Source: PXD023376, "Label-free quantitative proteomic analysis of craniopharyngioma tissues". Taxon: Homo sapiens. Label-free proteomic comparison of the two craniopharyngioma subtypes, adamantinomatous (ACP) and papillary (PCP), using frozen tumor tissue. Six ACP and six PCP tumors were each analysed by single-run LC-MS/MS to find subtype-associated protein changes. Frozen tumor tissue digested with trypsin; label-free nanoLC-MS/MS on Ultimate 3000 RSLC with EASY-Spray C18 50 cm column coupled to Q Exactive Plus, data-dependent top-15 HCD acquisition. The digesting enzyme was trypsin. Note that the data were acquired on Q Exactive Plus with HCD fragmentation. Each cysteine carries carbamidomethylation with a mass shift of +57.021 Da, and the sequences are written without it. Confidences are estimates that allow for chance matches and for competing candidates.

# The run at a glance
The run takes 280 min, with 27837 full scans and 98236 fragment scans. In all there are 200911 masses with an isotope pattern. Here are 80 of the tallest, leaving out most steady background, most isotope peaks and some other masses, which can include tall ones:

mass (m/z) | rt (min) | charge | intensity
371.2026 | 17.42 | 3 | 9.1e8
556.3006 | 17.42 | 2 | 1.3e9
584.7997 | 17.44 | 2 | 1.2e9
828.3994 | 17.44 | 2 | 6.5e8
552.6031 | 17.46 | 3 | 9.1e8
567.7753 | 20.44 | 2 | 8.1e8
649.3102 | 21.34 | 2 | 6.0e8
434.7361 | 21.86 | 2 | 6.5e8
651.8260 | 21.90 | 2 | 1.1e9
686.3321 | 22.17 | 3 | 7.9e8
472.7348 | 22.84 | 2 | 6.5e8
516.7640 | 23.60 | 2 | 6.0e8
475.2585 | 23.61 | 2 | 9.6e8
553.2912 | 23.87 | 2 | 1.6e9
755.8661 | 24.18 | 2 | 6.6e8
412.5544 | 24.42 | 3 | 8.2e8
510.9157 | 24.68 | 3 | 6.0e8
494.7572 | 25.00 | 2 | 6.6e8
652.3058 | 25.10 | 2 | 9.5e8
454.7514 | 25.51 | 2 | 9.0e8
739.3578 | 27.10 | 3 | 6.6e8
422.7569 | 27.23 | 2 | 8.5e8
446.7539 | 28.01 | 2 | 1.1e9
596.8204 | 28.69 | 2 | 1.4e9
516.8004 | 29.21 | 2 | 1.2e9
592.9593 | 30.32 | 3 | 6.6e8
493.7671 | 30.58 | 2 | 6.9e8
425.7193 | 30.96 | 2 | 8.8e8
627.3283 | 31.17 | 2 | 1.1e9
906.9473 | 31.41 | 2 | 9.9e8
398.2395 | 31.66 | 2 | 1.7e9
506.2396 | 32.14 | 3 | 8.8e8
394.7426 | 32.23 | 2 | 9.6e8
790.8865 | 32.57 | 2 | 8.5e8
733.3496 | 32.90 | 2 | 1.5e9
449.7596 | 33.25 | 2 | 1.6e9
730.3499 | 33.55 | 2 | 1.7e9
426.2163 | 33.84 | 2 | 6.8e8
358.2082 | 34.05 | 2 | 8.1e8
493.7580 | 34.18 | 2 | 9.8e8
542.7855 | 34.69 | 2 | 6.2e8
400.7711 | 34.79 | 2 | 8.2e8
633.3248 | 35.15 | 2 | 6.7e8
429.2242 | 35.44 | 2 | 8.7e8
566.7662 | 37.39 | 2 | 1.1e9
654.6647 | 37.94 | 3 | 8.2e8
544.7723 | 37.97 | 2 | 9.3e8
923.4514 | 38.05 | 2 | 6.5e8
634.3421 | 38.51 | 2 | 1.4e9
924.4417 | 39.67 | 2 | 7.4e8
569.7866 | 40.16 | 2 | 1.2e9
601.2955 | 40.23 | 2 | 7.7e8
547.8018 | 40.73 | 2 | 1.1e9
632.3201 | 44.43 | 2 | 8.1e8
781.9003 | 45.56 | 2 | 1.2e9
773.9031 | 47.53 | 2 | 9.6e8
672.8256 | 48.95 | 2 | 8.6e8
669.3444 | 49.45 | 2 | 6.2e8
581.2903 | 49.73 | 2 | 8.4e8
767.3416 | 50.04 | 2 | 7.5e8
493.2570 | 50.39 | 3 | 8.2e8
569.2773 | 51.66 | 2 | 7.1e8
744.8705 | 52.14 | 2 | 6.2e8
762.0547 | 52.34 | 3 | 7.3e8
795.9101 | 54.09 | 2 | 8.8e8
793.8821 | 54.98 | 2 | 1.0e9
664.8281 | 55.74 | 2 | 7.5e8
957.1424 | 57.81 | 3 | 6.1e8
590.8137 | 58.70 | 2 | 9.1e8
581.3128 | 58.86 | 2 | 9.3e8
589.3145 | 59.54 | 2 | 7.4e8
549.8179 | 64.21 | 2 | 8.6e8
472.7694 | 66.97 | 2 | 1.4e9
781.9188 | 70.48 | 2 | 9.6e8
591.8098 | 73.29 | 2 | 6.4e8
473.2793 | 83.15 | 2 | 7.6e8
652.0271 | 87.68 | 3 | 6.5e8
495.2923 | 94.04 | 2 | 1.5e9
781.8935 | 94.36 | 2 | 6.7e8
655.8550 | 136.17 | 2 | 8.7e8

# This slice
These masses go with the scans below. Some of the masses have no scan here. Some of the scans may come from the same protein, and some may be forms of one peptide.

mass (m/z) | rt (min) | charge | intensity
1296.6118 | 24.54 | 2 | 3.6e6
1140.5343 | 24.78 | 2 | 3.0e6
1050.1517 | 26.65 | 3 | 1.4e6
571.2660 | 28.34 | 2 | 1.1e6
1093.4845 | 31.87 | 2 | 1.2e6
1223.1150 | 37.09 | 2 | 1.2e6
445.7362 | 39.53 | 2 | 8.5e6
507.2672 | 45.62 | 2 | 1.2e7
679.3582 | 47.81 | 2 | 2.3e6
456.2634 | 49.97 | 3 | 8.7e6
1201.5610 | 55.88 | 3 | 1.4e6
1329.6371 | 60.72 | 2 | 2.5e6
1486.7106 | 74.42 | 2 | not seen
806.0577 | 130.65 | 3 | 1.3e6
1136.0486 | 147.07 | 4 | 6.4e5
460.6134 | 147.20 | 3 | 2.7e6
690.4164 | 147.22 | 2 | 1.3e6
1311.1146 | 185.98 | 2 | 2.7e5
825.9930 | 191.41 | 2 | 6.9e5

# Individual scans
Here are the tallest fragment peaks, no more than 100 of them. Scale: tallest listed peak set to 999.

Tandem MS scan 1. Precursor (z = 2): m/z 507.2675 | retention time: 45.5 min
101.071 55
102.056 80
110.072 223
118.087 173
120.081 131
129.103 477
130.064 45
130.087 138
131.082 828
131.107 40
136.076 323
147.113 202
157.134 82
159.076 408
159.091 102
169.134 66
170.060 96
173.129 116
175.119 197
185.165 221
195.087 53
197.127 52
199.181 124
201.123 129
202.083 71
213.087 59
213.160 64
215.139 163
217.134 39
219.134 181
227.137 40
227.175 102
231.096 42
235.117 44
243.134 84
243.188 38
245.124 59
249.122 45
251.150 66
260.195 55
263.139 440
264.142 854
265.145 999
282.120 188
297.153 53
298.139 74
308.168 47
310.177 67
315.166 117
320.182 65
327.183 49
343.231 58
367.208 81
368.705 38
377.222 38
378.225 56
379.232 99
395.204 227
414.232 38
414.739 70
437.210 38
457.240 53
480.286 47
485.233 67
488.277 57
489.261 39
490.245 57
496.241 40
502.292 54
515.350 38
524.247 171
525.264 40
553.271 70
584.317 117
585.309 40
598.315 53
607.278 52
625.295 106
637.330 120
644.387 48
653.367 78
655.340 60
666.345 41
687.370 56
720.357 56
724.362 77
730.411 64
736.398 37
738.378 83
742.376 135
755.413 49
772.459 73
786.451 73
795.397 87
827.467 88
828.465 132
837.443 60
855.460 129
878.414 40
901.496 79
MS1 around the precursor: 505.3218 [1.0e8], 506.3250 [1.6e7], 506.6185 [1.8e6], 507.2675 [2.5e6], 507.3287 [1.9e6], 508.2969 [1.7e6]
Rank 1: SALSGHLETV, confident
From: Annexin A2 (ANXA2, P07355) (or a close relative)
Peak annotations: Imm-E (102.056) | Imm-H (110.072) | y1+ (118.087) | a2+ (131.082) | b2+ (159.076) | y2-H2O+ (201.123) | y2+ (219.134) | internal SGH (282.120) | internal GHL (308.168) | internal LSGH (395.204) | b6+ (553.271) | y5+ (598.315) | y6-H2O+ (637.330) | y6+ (655.340) | b7+ (666.345) | y7-H2O+ (724.362) | y7+ (742.376) | b8+ (795.397) | y8-H2O+ (837.443) | y8+ (855.460)

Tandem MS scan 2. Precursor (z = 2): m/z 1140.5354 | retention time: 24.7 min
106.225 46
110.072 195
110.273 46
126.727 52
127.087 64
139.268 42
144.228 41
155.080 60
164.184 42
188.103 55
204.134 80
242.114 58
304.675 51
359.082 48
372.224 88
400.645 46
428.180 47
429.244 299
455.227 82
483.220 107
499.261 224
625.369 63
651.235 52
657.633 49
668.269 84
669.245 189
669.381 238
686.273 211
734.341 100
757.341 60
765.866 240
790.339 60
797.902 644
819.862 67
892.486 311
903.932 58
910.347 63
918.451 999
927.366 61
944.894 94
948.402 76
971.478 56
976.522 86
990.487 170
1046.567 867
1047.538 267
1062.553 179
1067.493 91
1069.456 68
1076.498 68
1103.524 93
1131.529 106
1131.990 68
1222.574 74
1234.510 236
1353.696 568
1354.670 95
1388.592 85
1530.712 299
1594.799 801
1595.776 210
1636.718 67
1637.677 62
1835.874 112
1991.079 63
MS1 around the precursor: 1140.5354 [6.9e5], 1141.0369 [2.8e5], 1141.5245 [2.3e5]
Rank 1: GENGSP[Oxidation]GAP[Oxidation]GAP[Oxidation]GHPGPP[Oxidation]GPVGPAGK, doubtful
From: Collagen alpha-1(III) chain (COL3A1, P02461), if the peptide is right
Peak annotations: Imm-H (110.072) | internal PG-CO (127.087) | internal PG (155.080) | y2+ (204.134) | internal P[Oxidation]GA (242.114) | y4+ (372.224) | y5+ (429.244) | internal P[Oxidation]GAP[Oxidation]GA (483.220) | y7+ (625.369) | b8-H2O+ (668.269) | b8-NH3+ (669.245) | b8+ (686.273) | y18++ (797.902) | y10+ (892.486) | b11-NH3+ (910.347) | y21++ (918.451) | b11+ (927.366) | y23++ (990.487) | y12+ (1046.567) | b25++ (1067.493) | y25-NH3++ (1103.524) | prec-H2O++ (1131.529) | b14+ (1234.510) | y15+ (1353.696) | b16+ (1388.592) | y18+ (1594.799) | b19-H2O+ (1637.677) | y21+ (1835.874)

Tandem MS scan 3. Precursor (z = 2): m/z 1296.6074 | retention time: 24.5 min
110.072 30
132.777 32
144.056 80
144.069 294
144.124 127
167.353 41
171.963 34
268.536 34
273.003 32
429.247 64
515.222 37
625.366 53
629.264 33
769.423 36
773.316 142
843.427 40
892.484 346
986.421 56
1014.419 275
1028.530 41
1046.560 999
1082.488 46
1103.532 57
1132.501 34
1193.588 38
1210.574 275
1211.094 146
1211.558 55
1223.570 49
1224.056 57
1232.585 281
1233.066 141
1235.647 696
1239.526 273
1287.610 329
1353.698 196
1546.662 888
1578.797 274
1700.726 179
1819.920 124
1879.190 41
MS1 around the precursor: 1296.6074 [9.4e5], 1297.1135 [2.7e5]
Rank 1: GDRGENGSP[Oxidation]GAPGAP[Oxidation]GHPGPP[Oxidation]GPVGPAGK, doubtful
From: Collagen alpha-1(III) chain (COL3A1, P02461), if the peptide is right
Peak annotations: Imm-H (110.072) | y5+ (429.247) | b5+ (515.222) | y7+ (625.366) | b6+ (629.264) | b8+ (773.316) | y10+ (892.484) | a11+ (986.421) | b11+ (1014.419) | y12+ (1046.560) | b24++ (1082.488) | y27++ (1210.574) | b28++ (1223.570) | b14+ (1239.526) | prec-H2O++ (1287.610) | y15+ (1353.698) | b17+ (1546.662) | y18+ (1578.797) | b19+ (1700.726) | y21+ (1819.920)

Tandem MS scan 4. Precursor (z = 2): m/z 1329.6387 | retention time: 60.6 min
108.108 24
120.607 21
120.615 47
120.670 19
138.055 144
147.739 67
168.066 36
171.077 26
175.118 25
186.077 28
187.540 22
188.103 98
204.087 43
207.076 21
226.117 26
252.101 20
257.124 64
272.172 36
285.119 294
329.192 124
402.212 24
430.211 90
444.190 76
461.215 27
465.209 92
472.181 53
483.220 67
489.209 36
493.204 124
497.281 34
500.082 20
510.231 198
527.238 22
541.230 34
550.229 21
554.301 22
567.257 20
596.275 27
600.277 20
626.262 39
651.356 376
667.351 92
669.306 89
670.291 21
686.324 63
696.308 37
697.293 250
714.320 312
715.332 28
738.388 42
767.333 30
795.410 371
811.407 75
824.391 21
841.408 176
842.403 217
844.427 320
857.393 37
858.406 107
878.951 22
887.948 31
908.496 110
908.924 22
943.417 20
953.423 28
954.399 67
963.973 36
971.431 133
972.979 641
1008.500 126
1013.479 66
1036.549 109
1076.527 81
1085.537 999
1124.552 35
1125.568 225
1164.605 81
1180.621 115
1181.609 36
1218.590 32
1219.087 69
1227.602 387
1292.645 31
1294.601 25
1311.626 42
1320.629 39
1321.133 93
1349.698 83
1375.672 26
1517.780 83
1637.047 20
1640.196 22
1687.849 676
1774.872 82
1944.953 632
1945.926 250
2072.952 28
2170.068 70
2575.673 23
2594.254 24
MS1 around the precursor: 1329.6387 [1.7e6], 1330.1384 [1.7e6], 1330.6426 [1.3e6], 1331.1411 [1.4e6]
Rank 1: GFP[Oxidation]GNPGAP[Oxidation]GSP[Oxidation]GPAGQQGAIGSPGPAGPR, leaning
From: Collagen alpha-1(III) chain (COL3A1, P02461), if the peptide is right
Peak annotations: internal P[Oxidation]G (171.077) | y1+ (175.118) | internal PGA (226.117) | internal QQ (257.124) | y2+ (272.172) | internal P[Oxidation]GN (285.119) | y3+ (329.192) | a5+ (461.215) | b5-NH3+ (472.181) | internal PGAP[Oxidation]GS (483.220) | b5+ (489.209) | y5+ (497.281) | internal P[Oxidation]GNPGA (510.231) | y6+ (554.301) | b7-NH3+ (626.262) | y7+ (651.356) | a8+ (686.324) | b8-H2O+ (696.308) | b8-NH3+ (697.293) | b8+ (714.320) | y8+ (738.388) | y9+ (795.410) | y19++ (844.427) | y20-H2O++ (878.951) | y20++ (887.948) | y10+ (908.496) | b11-H2O+ (953.423) | b11-NH3+ (954.399) | y22-H2O++ (963.973) | b11+ (971.431) | y22++ (972.979) | y23++ (1008.500) | y12+ (1036.549) | y25-H2O++ (1076.527) | y25++ (1085.537) | y13+ (1164.605) | y28-H2O++ (1218.590) | y28-NH3++ (1219.087) | y28++ (1227.602) | prec-H2O++ (1320.629) | prec-NH3++ (1321.133) | y15+ (1349.698) | y17+ (1517.780) | y19+ (1687.849) | y20+ (1774.872) | y22+ (1944.953) | y25+ (2170.068)

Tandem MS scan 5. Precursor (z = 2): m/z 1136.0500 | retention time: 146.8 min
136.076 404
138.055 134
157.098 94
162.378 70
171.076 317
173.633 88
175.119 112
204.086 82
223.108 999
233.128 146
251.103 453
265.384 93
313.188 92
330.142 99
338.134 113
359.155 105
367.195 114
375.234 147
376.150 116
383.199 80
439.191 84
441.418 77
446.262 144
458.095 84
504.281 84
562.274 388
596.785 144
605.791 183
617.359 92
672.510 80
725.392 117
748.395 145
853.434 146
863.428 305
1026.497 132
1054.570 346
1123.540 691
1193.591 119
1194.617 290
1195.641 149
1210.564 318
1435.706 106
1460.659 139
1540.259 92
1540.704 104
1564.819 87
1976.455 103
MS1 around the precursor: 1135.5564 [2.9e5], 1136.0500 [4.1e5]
Rank 1: VFDRYKSYSPYDMLESIR with an M+2 precursor, confident
From: Annexin A2 (ANXA2, P07355) (or a close relative)
Peak annotations: Imm-Y (136.076) | y1+ (175.119) | internal SYS (338.134) | y3+ (375.234) | internal PYD (376.150) | y4+ (504.281) | y9++ (562.274) | y10-H2O++ (596.785) | y10++ (605.791) | y5+ (617.359) | y6+ (748.395) | y7+ (863.428) | y8+ (1026.497) | y9+ (1123.540) | y10+ (1210.564) | y12+ (1460.659)

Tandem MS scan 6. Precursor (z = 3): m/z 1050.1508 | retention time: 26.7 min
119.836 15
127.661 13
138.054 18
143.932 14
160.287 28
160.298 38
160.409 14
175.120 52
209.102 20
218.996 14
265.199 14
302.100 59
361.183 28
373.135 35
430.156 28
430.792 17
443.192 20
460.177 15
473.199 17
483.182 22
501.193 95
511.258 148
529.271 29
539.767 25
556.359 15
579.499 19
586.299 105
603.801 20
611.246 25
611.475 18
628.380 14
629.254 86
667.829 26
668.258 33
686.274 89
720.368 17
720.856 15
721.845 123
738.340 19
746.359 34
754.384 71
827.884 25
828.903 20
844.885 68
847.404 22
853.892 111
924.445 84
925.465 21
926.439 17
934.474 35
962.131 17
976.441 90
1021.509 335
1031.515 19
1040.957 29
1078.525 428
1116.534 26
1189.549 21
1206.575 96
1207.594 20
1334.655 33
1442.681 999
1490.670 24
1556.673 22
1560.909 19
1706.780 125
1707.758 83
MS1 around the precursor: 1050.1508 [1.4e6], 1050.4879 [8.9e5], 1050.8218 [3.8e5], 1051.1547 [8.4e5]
Rank 1: NRLDIFCCVRGAEDGTSVQASESCLFR with an M+1 precursor, tentative
From: NPC intracellular cholesterol transporter 1 (NPC1, O15118), if the peptide is right
Peak annotations: y1+ (175.120) | b10++ (667.829) | b14-H2O++ (844.885) | b14++ (853.892) | b17++ (976.441) | b10+ (1334.655) | b14+ (1706.780)

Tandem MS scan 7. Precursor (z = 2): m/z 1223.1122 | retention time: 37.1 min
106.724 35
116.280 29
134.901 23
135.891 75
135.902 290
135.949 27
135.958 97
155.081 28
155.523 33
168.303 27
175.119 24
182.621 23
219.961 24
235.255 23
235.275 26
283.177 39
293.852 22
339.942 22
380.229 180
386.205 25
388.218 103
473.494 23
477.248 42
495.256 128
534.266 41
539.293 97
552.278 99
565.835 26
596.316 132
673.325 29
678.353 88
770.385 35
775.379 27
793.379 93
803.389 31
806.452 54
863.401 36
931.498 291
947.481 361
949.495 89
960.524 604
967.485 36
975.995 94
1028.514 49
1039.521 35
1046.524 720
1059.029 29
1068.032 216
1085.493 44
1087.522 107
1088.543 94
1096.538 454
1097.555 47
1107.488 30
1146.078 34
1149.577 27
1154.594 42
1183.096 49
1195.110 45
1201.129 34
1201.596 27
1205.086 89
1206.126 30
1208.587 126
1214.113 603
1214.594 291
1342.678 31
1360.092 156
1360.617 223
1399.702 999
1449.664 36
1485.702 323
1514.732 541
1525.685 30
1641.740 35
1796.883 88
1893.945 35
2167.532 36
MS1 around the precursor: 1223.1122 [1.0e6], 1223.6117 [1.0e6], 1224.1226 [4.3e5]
Rank 1: GPVGPSGPPGKDGTSGHPGPIGPP[Oxidation]GPR, leaning
From: Collagen alpha-1(III) chain (COL3A1, P02461), if the peptide is right
Peak annotations: b2+ (155.081) | y1+ (175.119) | internal PGK (283.177) | internal PPGK (380.229) | b6-H2O+ (477.248) | b6+ (495.256) | b7-H2O+ (534.266) | y5+ (539.293) | b7+ (552.278) | y6+ (596.316) | y8+ (806.452) | b11+ (931.498) | y20++ (947.481) | y10+ (960.524) | y21-NH3++ (967.485) | y21++ (975.995) | b12-H2O+ (1028.514) | b12+ (1046.524) | b24++ (1059.029) | y23++ (1068.032) | b25++ (1087.522) | y24++ (1096.538) | y25++ (1146.078) | y12+ (1154.594) | prec-H2O++ (1214.113) | prec-NH3++ (1214.594) | y14+ (1342.678) | y15+ (1399.702) | b17+ (1485.702) | y16+ (1514.732) | y19+ (1796.883) | y20+ (1893.945)

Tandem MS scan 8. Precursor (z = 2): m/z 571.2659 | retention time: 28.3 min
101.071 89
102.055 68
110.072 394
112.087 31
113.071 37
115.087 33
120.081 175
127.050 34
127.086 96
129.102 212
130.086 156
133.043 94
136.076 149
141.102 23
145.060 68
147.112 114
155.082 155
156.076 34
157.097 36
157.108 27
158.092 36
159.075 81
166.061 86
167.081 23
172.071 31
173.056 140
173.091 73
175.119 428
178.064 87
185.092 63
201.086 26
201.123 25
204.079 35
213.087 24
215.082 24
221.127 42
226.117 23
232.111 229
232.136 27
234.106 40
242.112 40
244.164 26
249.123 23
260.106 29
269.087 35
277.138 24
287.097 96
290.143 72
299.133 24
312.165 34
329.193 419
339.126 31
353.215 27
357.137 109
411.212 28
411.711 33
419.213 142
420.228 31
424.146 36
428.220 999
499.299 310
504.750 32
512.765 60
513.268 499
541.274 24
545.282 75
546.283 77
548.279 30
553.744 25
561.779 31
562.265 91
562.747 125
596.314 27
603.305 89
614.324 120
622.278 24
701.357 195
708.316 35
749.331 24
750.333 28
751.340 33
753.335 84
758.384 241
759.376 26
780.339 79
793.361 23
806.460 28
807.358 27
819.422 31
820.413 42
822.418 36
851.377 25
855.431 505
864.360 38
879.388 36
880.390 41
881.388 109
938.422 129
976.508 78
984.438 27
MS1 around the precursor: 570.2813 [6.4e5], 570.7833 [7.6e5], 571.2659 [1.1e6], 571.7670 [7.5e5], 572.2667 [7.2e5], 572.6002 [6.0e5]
Rank 1: DGNPGSDGLPGR, confident
From: Collagen alpha-1(III) chain (COL3A1, P02461)
Peak annotations: Imm-R-NH3 (112.087) | internal PG-CO (127.086) | a2+ (145.060) | internal PG (155.082) | y1-H2O+ (157.108) | y1-NH3+ (158.092) | internal GN (172.071) | b2+ (173.056) | y1+ (175.119) | internal PGS (242.112) | b3-H2O+ (269.087) | b3+ (287.097) | y3-NH3+ (312.165) | y3+ (329.193) | internal PGSD (357.137) | y9-H2O++ (419.213) | b5-NH3+ (424.146) | y9++ (428.220) | y5+ (499.299) | y11-H2O++ (504.750) | prec-H2O++ (562.265) | prec-NH3++ (562.747) | y6-H2O+ (596.314) | y6+ (614.324) | y7+ (701.357) | y8+ (758.384) | y9+ (855.431)

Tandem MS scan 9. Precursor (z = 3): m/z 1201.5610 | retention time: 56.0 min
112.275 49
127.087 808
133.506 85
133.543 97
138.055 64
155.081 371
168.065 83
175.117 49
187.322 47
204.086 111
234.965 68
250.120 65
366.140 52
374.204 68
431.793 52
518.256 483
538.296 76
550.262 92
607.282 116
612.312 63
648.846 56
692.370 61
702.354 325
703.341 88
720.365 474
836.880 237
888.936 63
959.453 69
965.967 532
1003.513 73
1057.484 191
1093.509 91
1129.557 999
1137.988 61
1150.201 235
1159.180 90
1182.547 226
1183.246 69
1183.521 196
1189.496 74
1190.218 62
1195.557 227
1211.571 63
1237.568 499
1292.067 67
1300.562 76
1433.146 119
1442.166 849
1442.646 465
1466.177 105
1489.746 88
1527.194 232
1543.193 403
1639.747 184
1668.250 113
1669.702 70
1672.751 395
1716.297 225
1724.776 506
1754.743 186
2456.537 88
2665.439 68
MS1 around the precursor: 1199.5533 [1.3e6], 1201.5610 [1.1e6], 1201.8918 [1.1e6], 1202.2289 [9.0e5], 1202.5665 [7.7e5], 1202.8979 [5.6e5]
Rank 1: GPP[Oxidation]GPQGLP[Oxidation]GLAGTAGEP[Oxidation]GRDGNP[Oxidation]GSDGLP[Oxidation]GRDGSP[Oxidation]GGK, tentative
From: Collagen alpha-1(III) chain (COL3A1, P02461), if the peptide is right
Peak annotations: a2+ (127.087) | b2+ (155.081) | b3-H2O+ (250.120) | y4+ (374.204) | y6+ (518.256) | b6+ (550.262) | b7+ (607.282) | a8+ (692.370) | b8-H2O+ (702.354) | b8-NH3+ (703.341) | b8+ (720.365) | y18++ (836.880) | y10+ (959.453) | b21++ (965.967) | b11+ (1003.513) | y22++ (1057.484) | y12+ (1129.557) | y37+++ (1150.201) | y38+++ (1182.547) | prec-H2O+++ (1195.557) | b27++ (1237.568) | y28-NH3++ (1292.067) | y28++ (1300.562) | y31-H2O++ (1433.146) | y31++ (1442.166) | b17+ (1489.746) | y33++ (1527.194) | b33++ (1543.193) | y35++ (1639.747) | y36++ (1668.250) | y18+ (1672.751) | y37-NH3++ (1716.297) | y37++ (1724.776)

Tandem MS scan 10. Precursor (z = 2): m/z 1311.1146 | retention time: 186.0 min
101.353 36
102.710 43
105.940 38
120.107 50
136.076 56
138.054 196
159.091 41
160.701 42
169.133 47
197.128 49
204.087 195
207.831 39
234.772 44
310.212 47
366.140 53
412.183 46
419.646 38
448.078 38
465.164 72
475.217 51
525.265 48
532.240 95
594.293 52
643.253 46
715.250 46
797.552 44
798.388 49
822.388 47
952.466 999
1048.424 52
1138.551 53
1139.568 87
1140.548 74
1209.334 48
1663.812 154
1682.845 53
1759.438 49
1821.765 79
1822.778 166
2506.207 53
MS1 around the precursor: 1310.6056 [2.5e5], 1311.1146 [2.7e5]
Rank 1: unknown

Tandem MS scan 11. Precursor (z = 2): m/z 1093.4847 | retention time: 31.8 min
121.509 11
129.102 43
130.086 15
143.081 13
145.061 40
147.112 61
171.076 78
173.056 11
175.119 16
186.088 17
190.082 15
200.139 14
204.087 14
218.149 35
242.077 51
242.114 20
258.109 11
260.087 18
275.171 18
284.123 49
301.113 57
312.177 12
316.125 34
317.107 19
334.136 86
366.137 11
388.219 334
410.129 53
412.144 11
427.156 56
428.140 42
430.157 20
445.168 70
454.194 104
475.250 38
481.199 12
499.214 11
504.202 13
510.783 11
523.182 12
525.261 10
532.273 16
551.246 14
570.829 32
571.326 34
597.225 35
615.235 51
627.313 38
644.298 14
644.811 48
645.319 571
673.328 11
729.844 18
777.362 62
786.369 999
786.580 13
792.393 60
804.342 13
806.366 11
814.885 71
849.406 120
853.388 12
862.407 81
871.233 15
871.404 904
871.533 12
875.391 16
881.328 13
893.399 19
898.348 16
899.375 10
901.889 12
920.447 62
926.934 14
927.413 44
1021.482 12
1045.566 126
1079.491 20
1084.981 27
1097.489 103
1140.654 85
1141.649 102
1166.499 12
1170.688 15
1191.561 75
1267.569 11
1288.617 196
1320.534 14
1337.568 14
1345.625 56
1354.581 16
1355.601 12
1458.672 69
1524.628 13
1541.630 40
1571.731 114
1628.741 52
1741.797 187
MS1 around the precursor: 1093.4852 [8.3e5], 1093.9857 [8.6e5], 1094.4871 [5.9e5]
Rank 1: GSDGQP[Oxidation]GP[Oxidation]P[Oxidation]GPP[Oxidation]GTAGFP[Oxidation]GSP[Oxidation]GAK, leaning
From: Collagen alpha-1(III) chain (COL3A1, P02461), if the peptide is right
Peak annotations: y1-H2O+ (129.102) | y1-NH3+ (130.086) | internal P[Oxidation]G-CO (143.081) | b2+ (145.061) | y1+ (147.112) | internal P[Oxidation]G (171.076) | internal DG (173.056) | internal GQ (186.088) | y2-H2O+ (200.139) | y2+ (218.149) | b3-H2O+ (242.077) | internal QP[Oxidation] (242.114) | internal P[Oxidation]GS (258.109) | b3+ (260.087) | y3+ (275.171) | internal P[Oxidation]GP[Oxidation] (284.123) | internal DGQ (301.113) | b4+ (317.107) | y4+ (388.219) | b5-H2O+ (427.156) | b5-NH3+ (428.140) | b5+ (445.168) | internal P[Oxidation]GP[Oxidation]P[Oxidation]G (454.194) | y5+ (475.250) | internal P[Oxidation]GSP[Oxidation]GA (499.214) | y6+ (532.273) | internal P[Oxidation]GP[Oxidation]P[Oxidation]GP (551.246) | b7-H2O+ (597.225) | b7+ (615.235) | y7-H2O+ (627.313) | y14++ (644.811) | y7+ (645.319) | y15++ (673.328) | y16++ (729.844) | y17-H2O++ (777.362) | y17++ (786.369) | y8+ (792.393) | y18-NH3++ (806.366) | y18++ (814.885) | y9+ (849.406) | y19-H2O++ (862.407) | y19++ (871.404) | b10-NH3+ (881.328) | b10+ (898.348) | y10+ (920.447) | prec-NH3++ (1084.981) | y13+ (1191.561) | y14+ (1288.617) | b15-NH3+ (1320.534) | b15+ (1337.568) | y15+ (1345.625) | y16+ (1458.672) | b17-NH3+ (1524.628) | y17+ (1571.731) | y18+ (1628.741) | y19+ (1741.797)

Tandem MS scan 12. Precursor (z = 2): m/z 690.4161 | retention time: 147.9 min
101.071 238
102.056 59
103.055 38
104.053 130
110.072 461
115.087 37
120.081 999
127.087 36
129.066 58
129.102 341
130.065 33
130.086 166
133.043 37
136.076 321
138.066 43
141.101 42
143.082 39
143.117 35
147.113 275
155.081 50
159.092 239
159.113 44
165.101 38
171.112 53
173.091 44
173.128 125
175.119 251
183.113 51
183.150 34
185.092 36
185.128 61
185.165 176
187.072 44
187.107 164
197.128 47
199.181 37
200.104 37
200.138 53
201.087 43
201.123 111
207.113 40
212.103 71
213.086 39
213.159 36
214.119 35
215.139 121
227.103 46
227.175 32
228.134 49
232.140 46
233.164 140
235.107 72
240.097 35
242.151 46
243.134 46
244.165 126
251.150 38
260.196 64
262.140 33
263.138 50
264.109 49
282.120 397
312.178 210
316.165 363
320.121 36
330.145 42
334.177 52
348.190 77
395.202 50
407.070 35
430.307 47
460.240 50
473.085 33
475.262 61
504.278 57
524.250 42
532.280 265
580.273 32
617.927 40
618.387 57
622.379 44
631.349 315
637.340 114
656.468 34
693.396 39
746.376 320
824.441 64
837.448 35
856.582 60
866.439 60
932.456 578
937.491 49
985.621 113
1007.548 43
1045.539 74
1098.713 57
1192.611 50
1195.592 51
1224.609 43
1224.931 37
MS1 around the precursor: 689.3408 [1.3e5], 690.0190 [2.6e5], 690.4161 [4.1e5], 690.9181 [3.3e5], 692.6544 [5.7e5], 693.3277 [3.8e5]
Rank 1: SGHLETVILGLLK, confident
From: Annexin A2 (ANXA2, P07355) (or a close relative)
Peak annotations: Imm-E (102.056) | Imm-H (110.072) | y1-H2O+ (129.102) | y1-NH3+ (130.086) | y1+ (147.113) | y2+ (260.196) | b3-H2O+ (264.109) | b3+ (282.120) | b4+ (395.202) | y4+ (430.307) | b10++ (504.278) | b5+ (524.250) | y11++ (618.387) | y6+ (656.468) | b8+ (837.448) | y8+ (856.582) | y9+ (985.621) | b10+ (1007.548) | y10+ (1098.713)

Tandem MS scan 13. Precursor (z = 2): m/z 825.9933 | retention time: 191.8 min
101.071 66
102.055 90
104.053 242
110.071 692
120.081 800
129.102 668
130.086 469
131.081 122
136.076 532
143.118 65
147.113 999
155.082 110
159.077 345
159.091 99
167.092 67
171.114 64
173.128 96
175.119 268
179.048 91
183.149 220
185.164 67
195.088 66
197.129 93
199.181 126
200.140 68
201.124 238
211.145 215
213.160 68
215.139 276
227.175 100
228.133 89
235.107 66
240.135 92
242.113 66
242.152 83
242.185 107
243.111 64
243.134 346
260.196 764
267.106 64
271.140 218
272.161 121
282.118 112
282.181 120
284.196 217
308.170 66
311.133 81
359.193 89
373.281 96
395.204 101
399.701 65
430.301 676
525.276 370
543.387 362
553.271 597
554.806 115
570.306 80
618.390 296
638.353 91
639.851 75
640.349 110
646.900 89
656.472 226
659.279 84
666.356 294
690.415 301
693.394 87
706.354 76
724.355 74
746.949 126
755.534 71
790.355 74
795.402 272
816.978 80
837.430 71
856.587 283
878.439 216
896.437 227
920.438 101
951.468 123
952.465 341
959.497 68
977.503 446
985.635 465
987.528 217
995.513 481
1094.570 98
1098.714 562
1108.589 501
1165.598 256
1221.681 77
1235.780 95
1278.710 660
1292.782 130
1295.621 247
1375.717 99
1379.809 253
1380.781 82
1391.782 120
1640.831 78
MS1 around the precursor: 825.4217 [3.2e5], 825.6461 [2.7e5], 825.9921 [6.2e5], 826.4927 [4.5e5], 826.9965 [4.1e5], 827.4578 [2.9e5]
Relative to scan 12, the neutral mass is about 271.15 Da heavier. The peaks in common include scan 12's y1+, y2+, y4+, y6+, y8+, y9+, y10+ and y11++. Moved by the same mass: that scan's b3+ to 553.271 (b6+ here), b4+ to 666.356 (b7+ here), b5+ to 795.402 (b8+ here), b8+ to 1108.589 (b11+ here), b10+ to 1278.710 (b13+ here).
Rank 1: SALSGHLETVILGLLK, confident
From: Annexin A2 (ANXA2, P07355) (or a close relative)
Peak annotations: Imm-E (102.055) | Imm-H (110.071) | y1-H2O+ (129.102) | y1-NH3+ (130.086) | a2+ (131.081) | internal LG-CO (143.118) | y1+ (147.113) | b2+ (159.077) | internal GH-CO (167.092) | internal LG (171.114) | internal LS-CO (173.128) | internal VI-CO (185.164) | internal GH (195.088) | internal IL-CO (199.181) | internal LS (201.124) | internal VI (213.160) | internal LE-CO (215.139) | internal IL (227.175) | y2-H2O+ (242.185) | internal LE (243.134) | y2+ (260.196) | b3+ (272.161) | internal SGH (282.118) | internal ILG (284.196) | internal GHL (308.170) | b4+ (359.193) | y3+ (373.281) | internal LSGH (395.204) | y4+ (430.301) | a6+ (525.276) | y5+ (543.387) | b6+ (553.271) | b11++ (554.806) | y11++ (618.390) | b13++ (639.851) | b13++ isotope (640.349) | y12++ (646.900) | y6+ (656.472) | b7+ (666.356) | y13++ (690.415) | y14++ (746.949) | y7+ (755.534) | b8+ (795.402) | prec-H2O++ (816.978) | y8+ (856.587) | b9-H2O+ (878.439) | b9+ (896.437) | b10-H2O+ (977.503) | y9+ (985.635) | b10+ (995.513) | y10+ (1098.714) | b11+ (1108.589) | b12+ (1221.681) | y11+ (1235.780) | b13+ (1278.710) | y12+ (1292.782) | y13+ (1379.809) | b14+ (1391.782)

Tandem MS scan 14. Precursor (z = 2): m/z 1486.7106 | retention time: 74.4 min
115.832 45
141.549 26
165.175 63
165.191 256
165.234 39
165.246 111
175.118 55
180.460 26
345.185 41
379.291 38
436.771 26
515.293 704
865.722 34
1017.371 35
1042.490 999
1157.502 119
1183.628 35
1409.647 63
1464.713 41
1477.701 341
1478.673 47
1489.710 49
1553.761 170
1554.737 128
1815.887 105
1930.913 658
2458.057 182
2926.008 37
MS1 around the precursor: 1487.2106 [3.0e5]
Rank 1: GPP[Oxidation]GPQGLP[Oxidation]GLAGTAGEP[Oxidation]GRDGNPGSDGLP[Oxidation]GR, doubtful
From: Collagen alpha-1(III) chain (COL3A1, P02461), if the peptide is right
Peak annotations: y1+ (175.118) | y3+ (345.185) | y5+ (515.293) | y11+ (1042.490) | y12+ (1157.502) | y30++ (1409.647) | prec-H2O++ (1477.701) | b17+ (1489.710) | b20+ (1815.887) | b21+ (1930.913)

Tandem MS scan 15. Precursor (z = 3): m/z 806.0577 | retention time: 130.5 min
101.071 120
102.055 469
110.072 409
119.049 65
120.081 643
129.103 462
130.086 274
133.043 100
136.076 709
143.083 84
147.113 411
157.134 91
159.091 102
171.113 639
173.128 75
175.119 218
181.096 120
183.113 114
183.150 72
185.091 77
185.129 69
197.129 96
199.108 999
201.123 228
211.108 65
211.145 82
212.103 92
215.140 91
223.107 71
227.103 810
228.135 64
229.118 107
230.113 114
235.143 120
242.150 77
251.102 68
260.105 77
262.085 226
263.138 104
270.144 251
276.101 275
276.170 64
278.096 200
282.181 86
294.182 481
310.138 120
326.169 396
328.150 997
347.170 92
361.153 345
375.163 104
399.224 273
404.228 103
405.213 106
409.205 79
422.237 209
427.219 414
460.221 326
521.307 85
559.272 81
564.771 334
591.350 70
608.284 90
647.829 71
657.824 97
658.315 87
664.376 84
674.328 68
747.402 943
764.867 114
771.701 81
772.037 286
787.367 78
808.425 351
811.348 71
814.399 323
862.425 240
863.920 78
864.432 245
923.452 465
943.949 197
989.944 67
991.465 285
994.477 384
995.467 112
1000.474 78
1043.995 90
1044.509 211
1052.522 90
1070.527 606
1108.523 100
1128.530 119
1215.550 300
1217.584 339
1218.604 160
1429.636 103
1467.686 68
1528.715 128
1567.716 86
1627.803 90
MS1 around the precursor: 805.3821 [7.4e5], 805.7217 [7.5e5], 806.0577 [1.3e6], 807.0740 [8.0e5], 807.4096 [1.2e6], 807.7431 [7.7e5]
Rank 1: not identified

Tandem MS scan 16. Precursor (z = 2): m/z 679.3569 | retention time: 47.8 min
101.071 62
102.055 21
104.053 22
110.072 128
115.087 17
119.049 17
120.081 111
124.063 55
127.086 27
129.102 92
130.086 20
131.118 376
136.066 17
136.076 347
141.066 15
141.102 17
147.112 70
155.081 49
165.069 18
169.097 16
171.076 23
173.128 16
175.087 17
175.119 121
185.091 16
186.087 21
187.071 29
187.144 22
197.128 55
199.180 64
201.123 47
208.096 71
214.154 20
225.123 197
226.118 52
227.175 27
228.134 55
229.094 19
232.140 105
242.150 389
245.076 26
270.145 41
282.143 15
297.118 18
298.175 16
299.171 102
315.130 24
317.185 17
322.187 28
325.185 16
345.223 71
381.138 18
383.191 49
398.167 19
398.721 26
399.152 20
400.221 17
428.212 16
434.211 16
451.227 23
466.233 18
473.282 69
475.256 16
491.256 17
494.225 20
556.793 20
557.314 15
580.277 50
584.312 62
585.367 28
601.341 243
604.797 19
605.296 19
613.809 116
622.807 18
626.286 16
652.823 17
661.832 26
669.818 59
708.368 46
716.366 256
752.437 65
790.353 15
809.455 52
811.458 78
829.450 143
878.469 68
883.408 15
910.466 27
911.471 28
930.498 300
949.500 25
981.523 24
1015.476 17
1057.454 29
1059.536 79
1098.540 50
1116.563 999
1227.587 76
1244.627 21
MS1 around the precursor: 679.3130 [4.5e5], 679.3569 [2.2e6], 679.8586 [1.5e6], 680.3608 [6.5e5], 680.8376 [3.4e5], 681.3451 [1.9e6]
Rank 1: LQGETLDQQLGR, confident
From: NPC intracellular cholesterol transporter 1 (NPC1, O15118)
Peak annotations: Imm-Q (101.071) | Imm-E (102.055) | y1+ (175.119) | internal QG (186.087) | internal GE (187.071) | a2+ (214.154) | b2-NH3+ (225.123) | y2+ (232.140) | b2+ (242.150) | b3-NH3+ (282.143) | internal QGE-H2O (297.118) | b3+ (299.171) | internal QGE (315.130) | y3+ (345.223) | a4+ (400.221) | b4+ (428.212) | y4+ (473.282) | y5-NH3+ (584.312) | y5+ (601.341) | y11-H2O++ (613.809) | y6+ (716.366) | y7+ (829.450) | y8+ (930.498) | y9+ (1059.536) | y10+ (1116.563) | y11-NH3+ (1227.587) | y11+ (1244.627)

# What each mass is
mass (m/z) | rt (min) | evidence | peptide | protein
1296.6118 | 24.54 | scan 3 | GDRGENGSP[Oxidation]GAPGAP[Oxidation]GHPGPP[Oxidation]GPVGPAGK (only a guess) | COL3A1, if the peptide is right
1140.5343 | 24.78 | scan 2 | GENGSP[Oxidation]GAP[Oxidation]GAP[Oxidation]GHPGPP[Oxidation]GPVGPAGK (only a guess) | COL3A1, if the peptide is right
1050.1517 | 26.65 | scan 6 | NRLDIFCCVRGAEDGTSVQASESCLFR with an M+1 precursor (uncertain) | NPC1, if the peptide is right
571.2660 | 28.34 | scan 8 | DGNPGSDGLPGR | COL3A1
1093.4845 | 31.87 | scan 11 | GSDGQP[Oxidation]GP[Oxidation]P[Oxidation]GPP[Oxidation]GTAGFP[Oxidation]GSP[Oxidation]GAK (uncertain) | COL3A1, if the peptide is right
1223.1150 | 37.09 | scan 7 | GPVGPSGPPGKDGTSGHPGPIGPP[Oxidation]GPR (uncertain) | COL3A1, if the peptide is right
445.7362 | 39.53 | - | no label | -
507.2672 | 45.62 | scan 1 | SALSGHLETV | ANXA2 (or a close relative)
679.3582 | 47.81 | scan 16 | LQGETLDQQLGR | NPC1
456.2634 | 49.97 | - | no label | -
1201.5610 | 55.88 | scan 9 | GPP[Oxidation]GPQGLP[Oxidation]GLAGTAGEP[Oxidation]GRDGNP[Oxidation]GSDGLP[Oxidation]GRDGSP[Oxidation]GGK (only a guess) | COL3A1, if the peptide is right
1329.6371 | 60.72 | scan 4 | GFP[Oxidation]GNPGAP[Oxidation]GSP[Oxidation]GPAGQQGAIGSPGPAGPR (uncertain) | COL3A1, if the peptide is right
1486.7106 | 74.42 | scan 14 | GPP[Oxidation]GPQGLP[Oxidation]GLAGTAGEP[Oxidation]GRDGNPGSDGLP[Oxidation]GR (only a guess) | COL3A1, if the peptide is right
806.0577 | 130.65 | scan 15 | no label | -
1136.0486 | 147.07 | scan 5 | VFDRYKSYSPYDMLESIR with an M+2 precursor | ANXA2 (or a close relative)
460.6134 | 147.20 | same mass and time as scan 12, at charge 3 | SGHLETVILGLLK | ANXA2 (or a close relative)
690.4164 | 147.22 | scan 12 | SGHLETVILGLLK | ANXA2 (or a close relative)
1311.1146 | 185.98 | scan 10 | no label | -
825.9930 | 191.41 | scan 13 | SALSGHLETVILGLLK | ANXA2 (or a close relative)

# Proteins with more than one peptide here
- Scans 1, 5, 12 and 13: 4 peptides of Annexin A2 (ANXA2, P07355). These scans cover residues 89-104 and 228-245 of its 339 residues. Each could also come from a close relative.